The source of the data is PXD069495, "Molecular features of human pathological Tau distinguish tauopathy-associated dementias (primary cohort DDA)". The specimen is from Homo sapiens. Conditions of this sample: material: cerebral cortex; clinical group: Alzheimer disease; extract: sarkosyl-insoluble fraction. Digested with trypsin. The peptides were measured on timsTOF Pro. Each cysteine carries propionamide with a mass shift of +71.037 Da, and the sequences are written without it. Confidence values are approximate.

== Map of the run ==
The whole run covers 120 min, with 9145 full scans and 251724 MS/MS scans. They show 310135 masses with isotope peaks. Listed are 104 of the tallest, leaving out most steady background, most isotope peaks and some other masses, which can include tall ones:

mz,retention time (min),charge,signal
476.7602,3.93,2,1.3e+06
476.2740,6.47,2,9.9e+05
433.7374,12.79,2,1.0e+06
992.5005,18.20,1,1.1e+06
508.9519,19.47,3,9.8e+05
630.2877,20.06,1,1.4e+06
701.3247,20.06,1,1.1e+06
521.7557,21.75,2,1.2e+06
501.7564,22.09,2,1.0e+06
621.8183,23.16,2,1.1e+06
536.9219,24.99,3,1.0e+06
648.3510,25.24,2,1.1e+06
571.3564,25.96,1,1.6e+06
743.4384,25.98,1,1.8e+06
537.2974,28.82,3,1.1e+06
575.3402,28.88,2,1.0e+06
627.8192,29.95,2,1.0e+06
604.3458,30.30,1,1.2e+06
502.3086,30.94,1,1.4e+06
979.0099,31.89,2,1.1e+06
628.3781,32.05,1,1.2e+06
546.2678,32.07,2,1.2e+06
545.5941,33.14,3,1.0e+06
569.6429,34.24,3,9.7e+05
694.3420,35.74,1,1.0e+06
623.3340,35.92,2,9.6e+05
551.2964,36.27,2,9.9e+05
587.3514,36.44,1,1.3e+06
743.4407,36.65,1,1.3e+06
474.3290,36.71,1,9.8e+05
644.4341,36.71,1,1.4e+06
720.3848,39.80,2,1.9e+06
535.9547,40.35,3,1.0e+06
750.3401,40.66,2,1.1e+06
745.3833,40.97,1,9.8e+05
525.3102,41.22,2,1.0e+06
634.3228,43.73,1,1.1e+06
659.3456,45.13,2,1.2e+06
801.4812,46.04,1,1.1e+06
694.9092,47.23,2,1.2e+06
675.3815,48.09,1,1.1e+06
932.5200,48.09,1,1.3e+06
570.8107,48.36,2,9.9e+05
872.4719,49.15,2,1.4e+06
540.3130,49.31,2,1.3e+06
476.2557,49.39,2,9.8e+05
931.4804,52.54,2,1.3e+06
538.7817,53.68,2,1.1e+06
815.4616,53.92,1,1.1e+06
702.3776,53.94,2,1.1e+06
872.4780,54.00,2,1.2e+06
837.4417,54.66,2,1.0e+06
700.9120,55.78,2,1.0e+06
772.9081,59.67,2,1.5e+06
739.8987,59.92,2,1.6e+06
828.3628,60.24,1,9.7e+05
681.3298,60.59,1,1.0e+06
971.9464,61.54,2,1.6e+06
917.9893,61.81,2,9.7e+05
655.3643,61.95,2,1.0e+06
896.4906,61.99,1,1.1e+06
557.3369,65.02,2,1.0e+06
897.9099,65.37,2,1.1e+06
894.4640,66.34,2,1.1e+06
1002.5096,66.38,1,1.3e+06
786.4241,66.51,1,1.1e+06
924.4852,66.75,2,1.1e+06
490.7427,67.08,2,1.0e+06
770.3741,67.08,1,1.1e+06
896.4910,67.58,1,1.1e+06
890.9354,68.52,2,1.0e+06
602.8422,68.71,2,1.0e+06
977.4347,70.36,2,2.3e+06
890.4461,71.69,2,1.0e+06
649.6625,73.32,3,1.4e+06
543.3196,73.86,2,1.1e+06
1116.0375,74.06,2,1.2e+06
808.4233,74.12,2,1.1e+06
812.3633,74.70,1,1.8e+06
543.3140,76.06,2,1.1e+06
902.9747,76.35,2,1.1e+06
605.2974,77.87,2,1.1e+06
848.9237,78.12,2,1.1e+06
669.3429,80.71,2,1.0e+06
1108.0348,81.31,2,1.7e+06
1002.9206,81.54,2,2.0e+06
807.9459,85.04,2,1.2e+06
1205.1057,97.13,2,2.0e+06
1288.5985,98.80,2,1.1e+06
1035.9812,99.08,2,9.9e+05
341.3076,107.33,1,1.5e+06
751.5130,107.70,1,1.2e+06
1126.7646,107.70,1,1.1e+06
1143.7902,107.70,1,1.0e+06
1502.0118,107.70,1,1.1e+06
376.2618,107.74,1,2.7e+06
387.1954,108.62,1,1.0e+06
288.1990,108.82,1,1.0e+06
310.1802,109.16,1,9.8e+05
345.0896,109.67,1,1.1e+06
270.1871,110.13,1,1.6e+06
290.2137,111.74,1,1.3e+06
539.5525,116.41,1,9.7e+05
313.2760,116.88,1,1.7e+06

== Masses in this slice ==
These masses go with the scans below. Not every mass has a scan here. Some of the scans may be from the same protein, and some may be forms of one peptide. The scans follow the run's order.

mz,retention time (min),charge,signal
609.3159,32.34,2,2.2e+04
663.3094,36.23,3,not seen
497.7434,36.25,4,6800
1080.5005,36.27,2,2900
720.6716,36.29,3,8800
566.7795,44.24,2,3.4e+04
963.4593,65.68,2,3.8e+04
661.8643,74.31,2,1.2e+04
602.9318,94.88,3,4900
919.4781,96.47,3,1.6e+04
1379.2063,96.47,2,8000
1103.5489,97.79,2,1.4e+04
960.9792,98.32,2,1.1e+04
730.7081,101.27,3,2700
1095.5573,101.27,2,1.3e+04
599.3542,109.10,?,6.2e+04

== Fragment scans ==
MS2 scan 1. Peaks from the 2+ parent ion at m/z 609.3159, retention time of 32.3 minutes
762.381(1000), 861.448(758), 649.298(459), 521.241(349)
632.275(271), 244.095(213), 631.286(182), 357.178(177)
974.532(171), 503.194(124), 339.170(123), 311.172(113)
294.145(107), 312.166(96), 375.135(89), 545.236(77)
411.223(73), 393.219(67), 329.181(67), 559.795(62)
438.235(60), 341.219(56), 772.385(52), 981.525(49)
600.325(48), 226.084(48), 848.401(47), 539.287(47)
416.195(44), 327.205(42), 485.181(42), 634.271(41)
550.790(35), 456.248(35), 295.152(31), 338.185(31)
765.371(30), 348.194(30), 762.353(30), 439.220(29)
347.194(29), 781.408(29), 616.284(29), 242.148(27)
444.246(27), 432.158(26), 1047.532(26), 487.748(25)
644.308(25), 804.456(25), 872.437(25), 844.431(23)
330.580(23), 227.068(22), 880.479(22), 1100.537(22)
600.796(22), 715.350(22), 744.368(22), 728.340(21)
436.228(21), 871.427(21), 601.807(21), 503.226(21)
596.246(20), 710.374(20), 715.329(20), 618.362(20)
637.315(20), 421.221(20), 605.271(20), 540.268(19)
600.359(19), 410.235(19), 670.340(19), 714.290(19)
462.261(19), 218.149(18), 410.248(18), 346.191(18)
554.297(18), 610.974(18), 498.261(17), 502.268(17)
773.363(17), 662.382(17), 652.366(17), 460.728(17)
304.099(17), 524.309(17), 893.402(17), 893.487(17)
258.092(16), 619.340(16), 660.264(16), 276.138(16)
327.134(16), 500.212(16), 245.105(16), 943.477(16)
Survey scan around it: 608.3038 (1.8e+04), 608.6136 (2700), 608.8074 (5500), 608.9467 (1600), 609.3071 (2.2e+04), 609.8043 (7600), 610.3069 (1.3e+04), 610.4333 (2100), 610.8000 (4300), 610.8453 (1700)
What each peak is: 218.149 = y2 | 226.084 = b2-H2O | 227.068 = b2-NH3 | 242.148 = internal IQ | 244.095 = b2 | 327.205 = internal NIV | 329.181 = a3 | 339.170 = b3-H2O | 341.219 = internal VIQ | 347.194 = y3 | 357.178 = b3 | 375.135 = internal CEA | 416.195 = internal IQC | 432.158 = internal QCE | 438.235 = b4-H2O | 439.220 = b4-NH3 | 456.248 = b4 | 503.194 = internal QCEA | 503.226 = y4-H2O | 521.241 = y4 | 545.236 = internal IQCE | 600.796 = precursor-NH3^2+ | 631.286 = y5-H2O | 632.275 = y5-NH3 | 649.298 = y5 | 744.368 = y6-H2O | 762.381 = y6 | 844.431 = y7-NH3 | 861.448 = y7 | 871.427 = b7 | 974.532 = y8
Peptide call: ENIVIQCEAK
How sure: 99%
Protein: Neuronal cell adhesion molecule (NRCAM, Q92823)

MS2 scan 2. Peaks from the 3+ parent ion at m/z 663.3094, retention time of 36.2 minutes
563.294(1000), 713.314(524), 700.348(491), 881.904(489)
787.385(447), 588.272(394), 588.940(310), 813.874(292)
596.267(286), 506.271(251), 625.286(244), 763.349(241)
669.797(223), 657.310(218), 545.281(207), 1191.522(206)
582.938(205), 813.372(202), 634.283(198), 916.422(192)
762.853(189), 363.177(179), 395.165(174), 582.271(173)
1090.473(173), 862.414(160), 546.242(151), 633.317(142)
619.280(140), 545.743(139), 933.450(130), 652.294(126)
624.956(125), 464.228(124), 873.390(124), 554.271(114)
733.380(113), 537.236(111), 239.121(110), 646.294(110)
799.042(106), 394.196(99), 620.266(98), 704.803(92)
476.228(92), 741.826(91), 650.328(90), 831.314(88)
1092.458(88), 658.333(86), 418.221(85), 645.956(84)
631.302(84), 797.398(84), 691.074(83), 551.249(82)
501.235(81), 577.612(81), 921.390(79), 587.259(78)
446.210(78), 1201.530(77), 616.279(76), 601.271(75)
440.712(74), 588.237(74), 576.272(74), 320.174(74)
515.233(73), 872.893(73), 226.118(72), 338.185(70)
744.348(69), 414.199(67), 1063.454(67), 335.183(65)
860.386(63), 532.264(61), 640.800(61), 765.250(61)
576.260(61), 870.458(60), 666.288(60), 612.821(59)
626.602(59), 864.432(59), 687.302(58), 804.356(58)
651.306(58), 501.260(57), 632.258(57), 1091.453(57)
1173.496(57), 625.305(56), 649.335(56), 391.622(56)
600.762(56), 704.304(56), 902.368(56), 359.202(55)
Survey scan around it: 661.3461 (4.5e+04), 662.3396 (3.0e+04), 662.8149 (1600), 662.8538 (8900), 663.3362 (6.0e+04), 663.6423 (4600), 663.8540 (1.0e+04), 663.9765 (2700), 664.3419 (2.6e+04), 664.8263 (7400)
What each peak is: 226.118 = b2 | 320.174 = internal HTV-H2O | 335.183 = a3 | 338.185 = internal HTV | 359.202 = y3 | 363.177 = b3 | 394.196 = y7^2+ | 440.712 = b8-H2O^2+ | 446.210 = b4-H2O | 464.228 = b4 | 506.271 = y4 | 537.236 = y9-NH3^2+ | 545.281 = b5-H2O | 545.743 = y9^2+ | 546.242 = y9^2+ iso1 | 563.294 = b5 | 587.259 = y10-H2O^2+ | 588.272 = y15^3+ | 596.267 = y10^2+ | 601.271 = b10^2+ | 650.328 = b6 | 657.310 = precursor-H2O^3+ | 669.797 = y11^2+ | 700.348 = y6 | 704.304 = b12-H2O^2+ | 704.803 = b12-NH3^2+ | 713.314 = b12^2+ | 741.826 = b13^2+ | 762.853 = y13^2+ | 763.349 = y13^2+ iso1 | 787.385 = y7 | 797.398 = b7 | 804.356 = y14-H2O^2+ | 813.372 = y14^2+ | 813.874 = y14^2+ iso1 | 872.893 = y15-H2O^2+ | 873.390 = y15-NH3^2+ | 881.904 = y15^2+ | 916.422 = y8 | 1090.473 = y9 | 1173.496 = y10-H2O | 1191.522 = y10 | 1201.530 = b10
Peptide call: PQHTVSFTCESHGFSPR
How sure: 99%
Protein: Tyrosine-protein phosphatase non-receptor type substrate 1 (SIRPA, P78324) (or a close relative)

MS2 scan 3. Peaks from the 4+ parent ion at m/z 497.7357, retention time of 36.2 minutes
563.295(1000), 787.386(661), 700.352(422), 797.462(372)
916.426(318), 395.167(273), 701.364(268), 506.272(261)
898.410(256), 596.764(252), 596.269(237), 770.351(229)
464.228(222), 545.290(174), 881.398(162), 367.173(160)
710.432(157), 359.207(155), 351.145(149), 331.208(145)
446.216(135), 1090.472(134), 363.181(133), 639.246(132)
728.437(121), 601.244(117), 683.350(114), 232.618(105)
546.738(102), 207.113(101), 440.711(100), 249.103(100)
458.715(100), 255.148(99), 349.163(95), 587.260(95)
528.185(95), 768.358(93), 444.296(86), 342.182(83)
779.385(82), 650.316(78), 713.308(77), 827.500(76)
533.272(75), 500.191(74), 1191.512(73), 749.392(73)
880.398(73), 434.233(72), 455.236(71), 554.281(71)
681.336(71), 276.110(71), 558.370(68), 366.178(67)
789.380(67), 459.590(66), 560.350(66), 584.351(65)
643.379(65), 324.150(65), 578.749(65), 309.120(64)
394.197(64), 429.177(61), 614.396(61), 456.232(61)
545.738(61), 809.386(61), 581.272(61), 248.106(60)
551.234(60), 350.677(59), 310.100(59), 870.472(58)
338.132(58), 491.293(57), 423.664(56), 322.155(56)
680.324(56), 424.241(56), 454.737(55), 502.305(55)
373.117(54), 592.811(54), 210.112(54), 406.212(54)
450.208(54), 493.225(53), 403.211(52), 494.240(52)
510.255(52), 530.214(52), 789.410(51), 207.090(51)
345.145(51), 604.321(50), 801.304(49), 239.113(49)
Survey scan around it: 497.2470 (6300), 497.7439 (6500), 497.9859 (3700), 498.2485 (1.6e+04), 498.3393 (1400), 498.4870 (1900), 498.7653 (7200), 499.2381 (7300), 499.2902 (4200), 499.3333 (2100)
The same neutral mass as scan 2, in a different charge state and at about the same time. Shared peaks include that scan's y6, y7, y7^2+, y8, y9, y9^2+, y10 and y10^2+.
What each peak is: 232.618 = b4^2+ | 239.113 = internal HT | 255.148 = y2-NH3 | 342.182 = y3-NH3 | 349.163 = internal QHT-H2O | 350.677 = y6^2+ | 359.207 = y3 | 363.181 = b3 | 367.173 = internal QHT | 394.197 = y7^2+ | 440.711 = b8-H2O^2+ | 446.216 = b4-H2O | 450.208 = y8-NH3^2+ | 458.715 = y8^2+ | 464.228 = b4 | 493.225 = precursor-H2O^4+ | 506.272 = y4 | 528.185 = internal CESH | 545.290 = b5-H2O | 545.738 = y9^2+ | 563.295 = b5 | 587.260 = y10-H2O^2+ | 596.269 = y10^2+ | 650.316 = b6 | 700.352 = y6 | 713.308 = b12^2+ | 770.351 = y7-NH3 | 779.385 = b7-H2O | 787.386 = y7 | 881.398 = b8-NH3 | 898.410 = y8-H2O | 916.426 = y8 | 1090.472 = y9 | 1191.512 = y10
Peptide call: PQHTVSFTCESHGFSPR
How sure: 99%
Protein: Tyrosine-protein phosphatase non-receptor type substrate 1 (SIRPA, P78324) (or a close relative)

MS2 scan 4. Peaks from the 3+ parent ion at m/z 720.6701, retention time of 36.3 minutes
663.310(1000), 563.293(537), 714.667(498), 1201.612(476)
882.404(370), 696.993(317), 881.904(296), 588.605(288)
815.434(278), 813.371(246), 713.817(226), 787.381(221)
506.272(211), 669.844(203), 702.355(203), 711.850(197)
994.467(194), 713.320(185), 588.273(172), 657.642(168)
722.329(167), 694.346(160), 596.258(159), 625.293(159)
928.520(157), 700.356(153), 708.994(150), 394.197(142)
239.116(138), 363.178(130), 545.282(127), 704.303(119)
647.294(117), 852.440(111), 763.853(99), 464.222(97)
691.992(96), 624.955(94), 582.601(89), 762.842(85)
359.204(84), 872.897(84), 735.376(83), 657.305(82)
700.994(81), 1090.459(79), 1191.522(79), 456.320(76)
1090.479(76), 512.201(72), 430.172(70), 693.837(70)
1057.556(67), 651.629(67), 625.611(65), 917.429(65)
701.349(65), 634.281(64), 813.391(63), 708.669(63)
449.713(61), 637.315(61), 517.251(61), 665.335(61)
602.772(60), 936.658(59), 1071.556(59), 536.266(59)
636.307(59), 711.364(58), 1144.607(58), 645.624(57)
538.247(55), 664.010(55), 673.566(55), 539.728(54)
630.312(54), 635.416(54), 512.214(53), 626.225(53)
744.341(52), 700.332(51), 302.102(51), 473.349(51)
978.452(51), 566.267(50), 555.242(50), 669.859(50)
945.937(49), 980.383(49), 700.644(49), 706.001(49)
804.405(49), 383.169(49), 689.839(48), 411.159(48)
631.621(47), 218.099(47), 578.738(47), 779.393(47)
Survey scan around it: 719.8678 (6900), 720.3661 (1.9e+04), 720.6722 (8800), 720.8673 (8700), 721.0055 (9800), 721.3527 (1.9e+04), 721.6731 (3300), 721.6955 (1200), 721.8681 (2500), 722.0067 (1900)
Relative to scan 3, the neutral mass is about 172.07 Da heavier. Shared peaks include scan 3's y3, y4, y6, y7, y7^2+, y9, y10 and y10^2+. Moved by the same mass: that scan's b4 to 636.307 (b6 here), b5 to 735.376 (b7 here).
What each peak is: 359.204 = y3 | 363.178 = internal PQH | 394.197 = y7^2+ | 449.713 = y8-H2O^2+ | 464.222 = internal TPQH | 506.272 = y4 | 517.251 = b5-H2O | 545.282 = y5-H2O | 563.293 = y5 | 596.258 = y10^2+ | 636.307 = b6 | 663.310 = y17^3+ | 696.993 = y18^3+ | 700.356 = y6 | 704.303 = y12-H2O^2+ | 713.320 = y12^2+ | 713.817 = y12^2+ iso1 | 714.667 = precursor-H2O^3+ | 735.376 = b7 | 762.842 = y13^2+ | 787.381 = y7 | 804.405 = b8-H2O | 813.371 = y14^2+ | 872.897 = y15-H2O^2+ | 881.904 = y15^2+ | 882.404 = y15^2+ iso1 | 945.937 = y16^2+ | 994.467 = y17^2+ | 1090.479 = y9 | 1191.522 = y10
Peptide call: ATPQHTVSFTCESHGFSPR
How sure: 99%
Protein: Tyrosine-protein phosphatase non-receptor type substrate 1 (SIRPA, P78324) (or a close relative)
Likely also present: THGSEIINDLQGR, 2+, precursor 720.37. Ions: 239.116 = b2 | 383.169 = b4 | 512.214 = b5 | 625.293 = b6 | 702.355 = y6 | 815.434 = y7 | 928.520 = y8 | 1201.612 = y11

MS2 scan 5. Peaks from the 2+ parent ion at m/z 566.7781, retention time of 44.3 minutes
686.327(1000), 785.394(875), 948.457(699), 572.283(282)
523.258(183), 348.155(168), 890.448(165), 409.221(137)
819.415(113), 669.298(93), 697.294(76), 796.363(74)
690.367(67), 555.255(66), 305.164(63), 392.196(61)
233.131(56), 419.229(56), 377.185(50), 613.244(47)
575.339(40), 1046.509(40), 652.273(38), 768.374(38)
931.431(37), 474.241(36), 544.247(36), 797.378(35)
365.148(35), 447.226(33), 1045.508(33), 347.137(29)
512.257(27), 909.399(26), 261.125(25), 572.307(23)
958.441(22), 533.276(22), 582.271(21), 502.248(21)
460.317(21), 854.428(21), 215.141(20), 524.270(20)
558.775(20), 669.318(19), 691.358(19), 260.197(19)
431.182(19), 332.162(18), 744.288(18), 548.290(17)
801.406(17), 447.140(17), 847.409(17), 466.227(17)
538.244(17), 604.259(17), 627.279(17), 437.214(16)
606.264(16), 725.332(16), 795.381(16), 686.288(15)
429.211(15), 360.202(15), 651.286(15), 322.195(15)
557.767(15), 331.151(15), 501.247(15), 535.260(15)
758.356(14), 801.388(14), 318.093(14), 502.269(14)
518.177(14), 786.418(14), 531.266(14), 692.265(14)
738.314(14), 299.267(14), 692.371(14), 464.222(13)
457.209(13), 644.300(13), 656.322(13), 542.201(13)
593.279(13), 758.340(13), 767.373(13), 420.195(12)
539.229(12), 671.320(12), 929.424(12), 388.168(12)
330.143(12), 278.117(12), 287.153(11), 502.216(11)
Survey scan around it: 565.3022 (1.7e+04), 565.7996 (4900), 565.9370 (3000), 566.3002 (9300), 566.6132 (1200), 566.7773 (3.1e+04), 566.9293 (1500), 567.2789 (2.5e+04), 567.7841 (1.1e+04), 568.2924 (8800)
What each peak is: 233.131 = internal PY-CO | 261.125 = internal PY | 305.164 = y2-NH3 | 330.143 = b3-H2O | 347.137 = internal NYS-H2O | 348.155 = b3 | 365.148 = internal NYS | 377.185 = internal YVN | 392.196 = y3-NH3 | 409.221 = y3 | 419.229 = a4 | 429.211 = b4-H2O | 447.226 = b4 | 523.258 = y8^2+ | 555.255 = y4-NH3 | 557.767 = precursor-H2O^2+ | 572.283 = y4 | 669.298 = y5-NH3 | 686.327 = y5 | 768.374 = y6-NH3 | 785.394 = y6 | 931.431 = y7-NH3 | 948.457 = y7 | 1045.508 = y8 | 1046.509 = y8 iso1
Peptide call: SPYVNYSFR
How sure: 99%
Protein: Neuronal cell adhesion molecule (NRCAM, Q92823)

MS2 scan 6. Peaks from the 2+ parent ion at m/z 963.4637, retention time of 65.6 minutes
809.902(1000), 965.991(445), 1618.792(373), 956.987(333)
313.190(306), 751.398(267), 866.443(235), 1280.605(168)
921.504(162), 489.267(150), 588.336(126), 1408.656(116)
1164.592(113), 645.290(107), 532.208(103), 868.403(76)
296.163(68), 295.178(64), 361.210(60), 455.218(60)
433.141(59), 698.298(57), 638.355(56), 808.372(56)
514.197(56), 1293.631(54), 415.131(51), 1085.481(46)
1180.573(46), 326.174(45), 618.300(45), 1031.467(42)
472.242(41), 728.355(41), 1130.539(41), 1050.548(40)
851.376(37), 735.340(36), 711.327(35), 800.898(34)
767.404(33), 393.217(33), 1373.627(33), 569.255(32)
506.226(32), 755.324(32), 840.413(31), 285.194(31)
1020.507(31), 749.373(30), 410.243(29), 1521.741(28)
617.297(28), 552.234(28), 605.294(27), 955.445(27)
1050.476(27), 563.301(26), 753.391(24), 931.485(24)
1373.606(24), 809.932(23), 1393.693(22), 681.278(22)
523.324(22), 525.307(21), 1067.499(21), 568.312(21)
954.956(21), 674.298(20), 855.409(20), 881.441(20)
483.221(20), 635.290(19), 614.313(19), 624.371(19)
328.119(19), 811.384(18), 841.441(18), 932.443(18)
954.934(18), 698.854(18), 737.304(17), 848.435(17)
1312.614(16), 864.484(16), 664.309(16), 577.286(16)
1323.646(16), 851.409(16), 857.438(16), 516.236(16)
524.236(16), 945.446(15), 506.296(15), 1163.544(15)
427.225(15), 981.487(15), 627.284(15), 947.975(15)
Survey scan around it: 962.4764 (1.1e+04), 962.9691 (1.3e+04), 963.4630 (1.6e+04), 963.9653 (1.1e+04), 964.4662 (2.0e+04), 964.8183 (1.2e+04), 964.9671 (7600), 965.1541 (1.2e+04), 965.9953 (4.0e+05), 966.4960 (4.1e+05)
What each peak is: 563.301 = y4 | 614.313 = b6 | 711.327 = b7-NH3 | 728.355 = b7 | 808.372 = y6 | 841.441 = b8 | 954.956 = precursor-NH3^2+ | 1085.481 = y8 | 1180.573 = y9-H2O | 1312.614 = y10
Peptide call: LSLDGQNIYNACCTLR
How sure: 90%
Protein: Polypyrimidine tract-binding protein 1 (PTBP1, P26599)
Likely also present: ECEVLPDDTVSTLYNR, 2+, precursor 962.95. Ions: 532.208 = b4 | 645.290 = b5 | 753.391 = y6 | 1280.605 = y11 | 1393.693 = y12

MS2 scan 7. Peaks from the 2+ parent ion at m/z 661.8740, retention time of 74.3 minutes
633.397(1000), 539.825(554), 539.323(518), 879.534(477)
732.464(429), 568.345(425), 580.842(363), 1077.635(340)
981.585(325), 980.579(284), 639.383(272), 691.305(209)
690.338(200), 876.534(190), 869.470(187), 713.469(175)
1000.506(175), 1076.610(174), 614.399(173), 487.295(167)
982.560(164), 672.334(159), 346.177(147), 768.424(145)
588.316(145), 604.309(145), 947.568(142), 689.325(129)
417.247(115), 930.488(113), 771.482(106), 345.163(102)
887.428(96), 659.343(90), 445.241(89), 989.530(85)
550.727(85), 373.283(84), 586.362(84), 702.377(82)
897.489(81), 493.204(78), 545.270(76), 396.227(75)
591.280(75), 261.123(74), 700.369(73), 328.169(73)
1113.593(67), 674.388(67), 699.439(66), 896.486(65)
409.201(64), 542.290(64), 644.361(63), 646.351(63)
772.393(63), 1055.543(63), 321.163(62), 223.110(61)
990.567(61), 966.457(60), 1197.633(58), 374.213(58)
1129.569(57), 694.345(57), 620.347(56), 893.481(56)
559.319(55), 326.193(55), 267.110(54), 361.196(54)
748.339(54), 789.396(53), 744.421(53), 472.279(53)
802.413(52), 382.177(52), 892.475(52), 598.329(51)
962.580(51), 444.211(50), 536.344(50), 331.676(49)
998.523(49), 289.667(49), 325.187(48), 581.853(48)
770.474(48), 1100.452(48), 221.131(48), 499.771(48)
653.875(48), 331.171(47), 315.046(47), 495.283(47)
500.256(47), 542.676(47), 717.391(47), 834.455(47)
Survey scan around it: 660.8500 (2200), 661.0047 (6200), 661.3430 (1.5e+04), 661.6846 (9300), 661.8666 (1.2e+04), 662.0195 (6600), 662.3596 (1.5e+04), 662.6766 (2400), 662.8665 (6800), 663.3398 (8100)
What each peak is: 346.177 = internal PTF | 373.283 = y3 | 444.211 = b5 | 487.295 = internal PYLI | 536.344 = y4 | 539.323 = y9^2+ | 539.825 = y9^2+ iso1 | 580.842 = y10-H2O^2+ | 591.280 = b6 | 633.397 = y5 | 672.334 = b7-H2O | 690.338 = b7 | 732.464 = y6 | 879.534 = y7 | 962.580 = y8-H2O | 980.579 = y8 | 981.585 = y8 iso1 | 1077.635 = y9
Peptide call: SGTPTFVPYLIK
How sure: 99%
Protein: Neuronal cell adhesion molecule (NRCAM, Q92823)

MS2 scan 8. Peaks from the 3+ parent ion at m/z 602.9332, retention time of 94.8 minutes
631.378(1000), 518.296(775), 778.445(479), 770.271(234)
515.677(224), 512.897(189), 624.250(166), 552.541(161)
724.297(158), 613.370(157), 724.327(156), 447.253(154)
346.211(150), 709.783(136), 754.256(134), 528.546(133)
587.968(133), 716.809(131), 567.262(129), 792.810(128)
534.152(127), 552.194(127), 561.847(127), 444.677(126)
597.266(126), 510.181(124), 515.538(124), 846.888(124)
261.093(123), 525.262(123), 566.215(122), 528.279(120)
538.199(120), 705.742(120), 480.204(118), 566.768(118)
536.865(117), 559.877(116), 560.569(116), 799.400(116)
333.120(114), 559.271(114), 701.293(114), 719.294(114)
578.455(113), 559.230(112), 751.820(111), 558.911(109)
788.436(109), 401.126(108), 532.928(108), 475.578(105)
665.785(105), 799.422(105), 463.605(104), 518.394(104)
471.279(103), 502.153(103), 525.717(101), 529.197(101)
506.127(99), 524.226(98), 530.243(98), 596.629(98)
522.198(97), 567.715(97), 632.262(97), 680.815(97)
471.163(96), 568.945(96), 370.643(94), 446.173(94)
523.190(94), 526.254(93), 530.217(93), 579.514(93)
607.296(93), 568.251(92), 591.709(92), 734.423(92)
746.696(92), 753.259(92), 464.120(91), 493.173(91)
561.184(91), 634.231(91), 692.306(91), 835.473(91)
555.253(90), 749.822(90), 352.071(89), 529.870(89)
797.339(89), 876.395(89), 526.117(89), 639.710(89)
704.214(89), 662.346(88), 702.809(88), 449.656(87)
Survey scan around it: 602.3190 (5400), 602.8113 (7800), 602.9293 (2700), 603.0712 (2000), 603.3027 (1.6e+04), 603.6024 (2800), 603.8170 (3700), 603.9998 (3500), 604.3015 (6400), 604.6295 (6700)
What each peak is: no ion series assigned
Peptide call: unassigned

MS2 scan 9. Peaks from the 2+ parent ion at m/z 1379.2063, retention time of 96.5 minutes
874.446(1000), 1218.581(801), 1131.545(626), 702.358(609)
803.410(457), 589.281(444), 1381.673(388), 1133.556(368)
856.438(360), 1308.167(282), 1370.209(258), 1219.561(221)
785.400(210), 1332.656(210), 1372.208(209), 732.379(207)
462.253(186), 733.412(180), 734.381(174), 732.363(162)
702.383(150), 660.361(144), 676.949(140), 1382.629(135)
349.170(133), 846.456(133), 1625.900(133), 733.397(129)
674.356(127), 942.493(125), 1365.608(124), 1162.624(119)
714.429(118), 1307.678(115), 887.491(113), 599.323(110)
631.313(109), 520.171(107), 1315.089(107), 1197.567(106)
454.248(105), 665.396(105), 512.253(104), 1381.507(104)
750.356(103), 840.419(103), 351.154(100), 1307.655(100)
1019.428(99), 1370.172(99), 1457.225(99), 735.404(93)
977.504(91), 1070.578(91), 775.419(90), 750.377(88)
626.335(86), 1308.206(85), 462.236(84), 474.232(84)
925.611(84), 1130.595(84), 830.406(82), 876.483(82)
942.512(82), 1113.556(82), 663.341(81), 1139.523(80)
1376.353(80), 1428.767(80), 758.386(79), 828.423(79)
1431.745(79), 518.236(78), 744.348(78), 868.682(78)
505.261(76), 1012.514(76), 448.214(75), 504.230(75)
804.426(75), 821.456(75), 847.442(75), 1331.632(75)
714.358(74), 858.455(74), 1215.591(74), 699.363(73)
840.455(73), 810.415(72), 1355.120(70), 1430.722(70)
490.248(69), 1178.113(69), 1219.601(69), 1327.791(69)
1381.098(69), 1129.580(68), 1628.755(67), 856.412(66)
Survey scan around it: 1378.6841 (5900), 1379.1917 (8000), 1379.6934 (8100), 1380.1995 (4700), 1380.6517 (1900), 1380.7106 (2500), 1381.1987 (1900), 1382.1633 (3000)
What each peak is: 349.170 = y2 | 462.253 = y3 | 589.281 = b5 | 702.358 = b6 | 733.397 = y6 | 775.419 = a7 | 785.400 = b7-H2O | 803.410 = b7 | 830.406 = y7-H2O | 846.456 = a8 | 856.438 = b8-H2O | 874.446 = b8 | 942.493 = y17^2+ | 1113.556 = y10-H2O | 1131.545 = y10 | 1178.113 = y21^2+ | 1197.567 = b11-NH3 | 1218.581 = y11 | 1308.167 = y23^2+ | 1370.209 = precursor-H2O^2+ | 1430.722 = y13
Peptide call: AAPYWITAPQN(deam)LVLSPGEDGTLICR
How sure: 80%
Lower-ranked matches: AAPYWITAPQ(deam)NLVLSPGEDGTLICR 15%
Protein: Neuronal cell adhesion molecule (NRCAM, Q92823)

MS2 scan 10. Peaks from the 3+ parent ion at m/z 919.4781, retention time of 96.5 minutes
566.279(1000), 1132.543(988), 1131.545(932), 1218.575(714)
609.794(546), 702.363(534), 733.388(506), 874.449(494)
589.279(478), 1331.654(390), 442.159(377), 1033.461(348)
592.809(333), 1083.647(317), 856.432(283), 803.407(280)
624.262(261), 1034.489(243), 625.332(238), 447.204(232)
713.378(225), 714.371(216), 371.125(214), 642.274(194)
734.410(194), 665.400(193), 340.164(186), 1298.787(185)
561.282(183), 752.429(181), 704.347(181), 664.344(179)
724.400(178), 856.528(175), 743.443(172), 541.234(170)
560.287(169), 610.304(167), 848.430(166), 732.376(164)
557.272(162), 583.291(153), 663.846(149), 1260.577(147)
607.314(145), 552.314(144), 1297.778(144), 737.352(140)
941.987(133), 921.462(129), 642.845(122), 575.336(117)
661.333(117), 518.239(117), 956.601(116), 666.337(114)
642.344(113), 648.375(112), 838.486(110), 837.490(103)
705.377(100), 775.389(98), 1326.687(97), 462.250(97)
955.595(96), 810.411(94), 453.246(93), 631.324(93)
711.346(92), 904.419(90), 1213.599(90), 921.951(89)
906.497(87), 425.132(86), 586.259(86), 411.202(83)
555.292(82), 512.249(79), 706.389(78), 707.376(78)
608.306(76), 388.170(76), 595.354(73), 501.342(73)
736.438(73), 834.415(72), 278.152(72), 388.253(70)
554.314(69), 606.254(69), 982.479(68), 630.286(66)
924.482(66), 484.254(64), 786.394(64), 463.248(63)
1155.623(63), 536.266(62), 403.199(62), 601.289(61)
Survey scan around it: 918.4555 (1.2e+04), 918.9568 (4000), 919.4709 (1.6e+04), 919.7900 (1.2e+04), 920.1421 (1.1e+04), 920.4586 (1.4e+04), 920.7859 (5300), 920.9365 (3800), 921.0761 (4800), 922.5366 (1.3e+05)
What each peak is: 340.164 = internal PQN | 403.199 = b4 | 411.202 = internal APQN | 447.204 = internal PYW | 453.246 = internal PQNL | 462.250 = y3 | 518.239 = internal APYW | 552.314 = internal PQNLV | 557.272 = y10-H2O^2+ | 560.287 = internal PYWI | 561.282 = a5 | 566.279 = y10^2+ | 575.336 = y4 | 589.279 = b5 | 601.289 = y11-NH3^2+ | 609.794 = y11^2+ | 661.333 = internal PYWIT | 665.400 = internal PQNLVL | 666.337 = y12^2+ | 702.363 = b6 | 732.376 = internal PYWITA | 803.407 = b7 | 848.430 = y7 | 856.432 = b8-H2O | 874.449 = b8 | 941.987 = y17^2+ | 1034.489 = y9 | 1131.545 = y10 | 1132.543 = y10 iso1 | 1213.599 = b11 | 1218.575 = y11 | 1326.687 = b12 | 1331.654 = y12
Peptide call: AAPYWITAPQNLVLSPGEDGTLICR
How sure: 99%
Protein: Neuronal cell adhesion molecule (NRCAM, Q92823)

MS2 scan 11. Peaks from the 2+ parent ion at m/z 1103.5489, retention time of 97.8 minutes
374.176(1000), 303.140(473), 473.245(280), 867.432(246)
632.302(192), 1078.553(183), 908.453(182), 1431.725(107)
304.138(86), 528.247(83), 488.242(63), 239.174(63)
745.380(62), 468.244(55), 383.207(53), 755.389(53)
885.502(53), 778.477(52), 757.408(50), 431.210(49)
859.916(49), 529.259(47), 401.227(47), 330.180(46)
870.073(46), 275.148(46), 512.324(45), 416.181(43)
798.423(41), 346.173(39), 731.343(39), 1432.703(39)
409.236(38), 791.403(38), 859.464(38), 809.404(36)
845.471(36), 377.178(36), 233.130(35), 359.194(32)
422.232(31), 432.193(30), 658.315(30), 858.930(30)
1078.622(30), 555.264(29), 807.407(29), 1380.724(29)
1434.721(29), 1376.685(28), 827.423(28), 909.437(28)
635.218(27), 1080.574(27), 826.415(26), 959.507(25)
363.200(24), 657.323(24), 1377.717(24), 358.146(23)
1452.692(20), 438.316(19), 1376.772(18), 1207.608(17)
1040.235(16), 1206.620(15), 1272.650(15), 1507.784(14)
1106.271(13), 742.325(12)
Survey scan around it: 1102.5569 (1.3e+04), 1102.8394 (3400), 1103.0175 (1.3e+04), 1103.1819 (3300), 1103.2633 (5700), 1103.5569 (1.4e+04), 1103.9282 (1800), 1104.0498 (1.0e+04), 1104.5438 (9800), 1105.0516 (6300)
What each peak is: 275.148 = a2 | 303.140 = b2 | 358.146 = internal PEM | 374.176 = b3 | 383.207 = y3-H2O | 473.245 = b4 | 488.242 = y4 | 528.247 = internal PEMGL | 632.302 = y6 | 745.380 = y7 | 858.930 = y16-NH3^2+ | 867.432 = y16^2+ | 908.453 = y8 | 1078.553 = y10 | 1206.620 = y11 | 1507.784 = y14
Peptide call: (ac)-M(ox)LAVPEMGLQGLYIGSSPER
How sure: 99%
Protein: Heat shock 70 kDa protein 12B (HSPA12B, Q96MM6)

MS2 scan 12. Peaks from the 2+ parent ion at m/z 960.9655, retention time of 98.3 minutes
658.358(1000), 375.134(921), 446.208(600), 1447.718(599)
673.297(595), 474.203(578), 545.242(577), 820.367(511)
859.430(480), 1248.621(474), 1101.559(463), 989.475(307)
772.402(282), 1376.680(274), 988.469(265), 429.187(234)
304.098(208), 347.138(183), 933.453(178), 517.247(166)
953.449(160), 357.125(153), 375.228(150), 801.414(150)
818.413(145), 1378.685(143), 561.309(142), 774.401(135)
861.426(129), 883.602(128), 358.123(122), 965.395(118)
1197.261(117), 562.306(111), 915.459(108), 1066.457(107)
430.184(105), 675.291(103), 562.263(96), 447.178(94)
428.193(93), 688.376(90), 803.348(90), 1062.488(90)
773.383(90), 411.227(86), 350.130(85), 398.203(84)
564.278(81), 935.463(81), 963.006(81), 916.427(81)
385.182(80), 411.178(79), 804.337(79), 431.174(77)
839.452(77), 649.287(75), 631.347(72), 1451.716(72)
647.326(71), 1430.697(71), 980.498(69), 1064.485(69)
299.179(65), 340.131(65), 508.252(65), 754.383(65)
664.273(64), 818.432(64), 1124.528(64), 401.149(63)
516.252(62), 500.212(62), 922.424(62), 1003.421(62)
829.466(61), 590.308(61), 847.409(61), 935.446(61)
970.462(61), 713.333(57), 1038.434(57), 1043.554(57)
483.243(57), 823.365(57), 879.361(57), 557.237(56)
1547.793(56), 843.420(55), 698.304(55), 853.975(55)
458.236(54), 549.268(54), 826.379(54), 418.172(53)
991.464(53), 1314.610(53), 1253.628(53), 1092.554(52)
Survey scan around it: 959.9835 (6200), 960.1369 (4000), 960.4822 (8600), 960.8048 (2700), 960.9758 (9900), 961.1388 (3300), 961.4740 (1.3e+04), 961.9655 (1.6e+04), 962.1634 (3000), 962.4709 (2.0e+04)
What each peak is: 304.098 = b3 | 347.138 = a4 | 357.125 = b4-H2O | 375.134 = b4 | 375.228 = y3 | 446.208 = a5 | 474.203 = b5 | 517.247 = a6 | 545.242 = b6 | 561.309 = y4 | 658.358 = y5 | 673.297 = b7 | 754.383 = y6-H2O | 772.402 = y6 | 803.348 = b8-NH3 | 820.367 = b8 | 859.430 = y7 | 916.427 = b9-NH3 | 933.453 = b9 | 970.462 = y8-H2O | 988.469 = y8 | 989.475 = y8 iso1 | 1062.488 = b10 | 1101.559 = y9 | 1248.621 = y10 | 1376.680 = y11 | 1430.697 = y12-NH3 | 1447.718 = y12
Peptide call: N(deam)GMAVAQFLESNPWVEK
How sure: 98%
Protein: Cystathionine gamma-lyase (CTH, P32929)

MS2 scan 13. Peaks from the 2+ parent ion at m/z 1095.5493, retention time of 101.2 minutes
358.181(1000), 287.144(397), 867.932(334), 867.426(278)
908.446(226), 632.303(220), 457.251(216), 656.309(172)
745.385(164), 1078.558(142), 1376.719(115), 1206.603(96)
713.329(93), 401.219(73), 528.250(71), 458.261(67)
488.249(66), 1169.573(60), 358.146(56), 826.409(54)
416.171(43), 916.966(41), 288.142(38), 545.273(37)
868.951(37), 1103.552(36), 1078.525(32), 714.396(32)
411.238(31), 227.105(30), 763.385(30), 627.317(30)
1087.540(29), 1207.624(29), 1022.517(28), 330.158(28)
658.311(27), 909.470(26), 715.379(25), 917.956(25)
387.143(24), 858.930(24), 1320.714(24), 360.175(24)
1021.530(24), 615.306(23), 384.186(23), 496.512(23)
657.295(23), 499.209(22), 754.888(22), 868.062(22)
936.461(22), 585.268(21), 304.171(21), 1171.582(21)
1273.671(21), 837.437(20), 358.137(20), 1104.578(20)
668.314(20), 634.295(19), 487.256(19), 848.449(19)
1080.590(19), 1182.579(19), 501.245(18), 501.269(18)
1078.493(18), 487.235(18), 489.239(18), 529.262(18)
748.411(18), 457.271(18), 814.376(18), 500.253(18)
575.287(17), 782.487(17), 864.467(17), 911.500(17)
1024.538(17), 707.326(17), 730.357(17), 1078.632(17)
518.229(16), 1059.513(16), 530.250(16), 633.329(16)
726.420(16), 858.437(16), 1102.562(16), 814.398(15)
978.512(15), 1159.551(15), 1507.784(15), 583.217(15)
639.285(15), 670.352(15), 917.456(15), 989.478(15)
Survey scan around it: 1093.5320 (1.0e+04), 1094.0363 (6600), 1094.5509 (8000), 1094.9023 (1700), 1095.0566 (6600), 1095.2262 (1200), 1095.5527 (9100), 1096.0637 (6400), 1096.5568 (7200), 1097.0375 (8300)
Against scan 11, the neutral mass is about 16.00 Da lighter. Shared peaks include that scan's y4, y6, y7, y8, y10, y11, y14 and y16^2+. Moved by the same mass: scan 11's b2 to 287.144, b3 to 358.181, b4 to 457.251.
What each peak is: 227.105 = internal PE | 287.144 = b2 | 358.146 = internal PEM | 358.181 = b3 | 384.186 = y3-NH3 | 401.219 = y3 | 457.251 = b4 | 488.249 = y4 | 528.250 = internal PEMGL | 575.287 = y5 | 632.303 = y6 | 656.309 = internal PEMGLQ | 745.385 = y7 | 814.376 = b7 | 858.437 = y16-H2O^2+ | 858.930 = y16-NH3^2+ | 867.426 = y16^2+ | 867.932 = y16^2+ iso1 | 908.446 = y8 | 916.966 = y17^2+ | 1021.530 = y9 | 1078.558 = y10 | 1169.573 = b11 | 1206.603 = y11 | 1376.719 = y13 | 1507.784 = y14
Peptide call: (ac)-MLAVPEMGLQGLYIGSSPER
How sure: 99%
Protein: Heat shock 70 kDa protein 12B (HSPA12B, Q96MM6)

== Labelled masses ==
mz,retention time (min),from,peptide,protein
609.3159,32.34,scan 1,ENIVIQCEAK,NRCAM
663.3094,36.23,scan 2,PQHTVSFTCESHGFSPR,SIRPA (or a close relative)
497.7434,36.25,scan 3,PQHTVSFTCESHGFSPR,SIRPA (or a close relative)
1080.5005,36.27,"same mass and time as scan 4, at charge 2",ATPQHTVSFTCESHGFSPR,SIRPA (or a close relative)
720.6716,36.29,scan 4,ATPQHTVSFTCESHGFSPR,SIRPA (or a close relative)
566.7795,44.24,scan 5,SPYVNYSFR,NRCAM
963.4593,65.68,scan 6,LSLDGQNIYNACCTLR,PTBP1
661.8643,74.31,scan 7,SGTPTFVPYLIK,NRCAM
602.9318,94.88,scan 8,unlabelled,-
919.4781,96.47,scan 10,AAPYWITAPQNLVLSPGEDGTLICR,NRCAM
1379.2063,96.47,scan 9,AAPYWITAPQN(deam)LVLSPGEDGTLICR (site uncertain),NRCAM
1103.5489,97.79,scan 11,(ac)-M(ox)LAVPEMGLQGLYIGSSPER,HSPA12B
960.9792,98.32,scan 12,N(deam)GMAVAQFLESNPWVEK,CTH
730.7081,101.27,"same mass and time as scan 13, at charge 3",(ac)-MLAVPEMGLQGLYIGSSPER,HSPA12B
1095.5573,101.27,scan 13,(ac)-MLAVPEMGLQGLYIGSSPER,HSPA12B
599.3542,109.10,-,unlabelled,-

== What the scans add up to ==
- Scans 1, 5, 7, 9 and 10: 4 peptides of Neuronal cell adhesion molecule (NRCAM, Q92823). These scans cover residues 62-71, 359-383, 712-720 and 809-820 of its 1304 residues.
- Scans 2, 3 and 4: 2 peptides of Tyrosine-protein phosphatase non-receptor type substrate 1 (SIRPA, P78324). These scans cover residues 160-178 of its 504 residues. Each could also come from a close relative.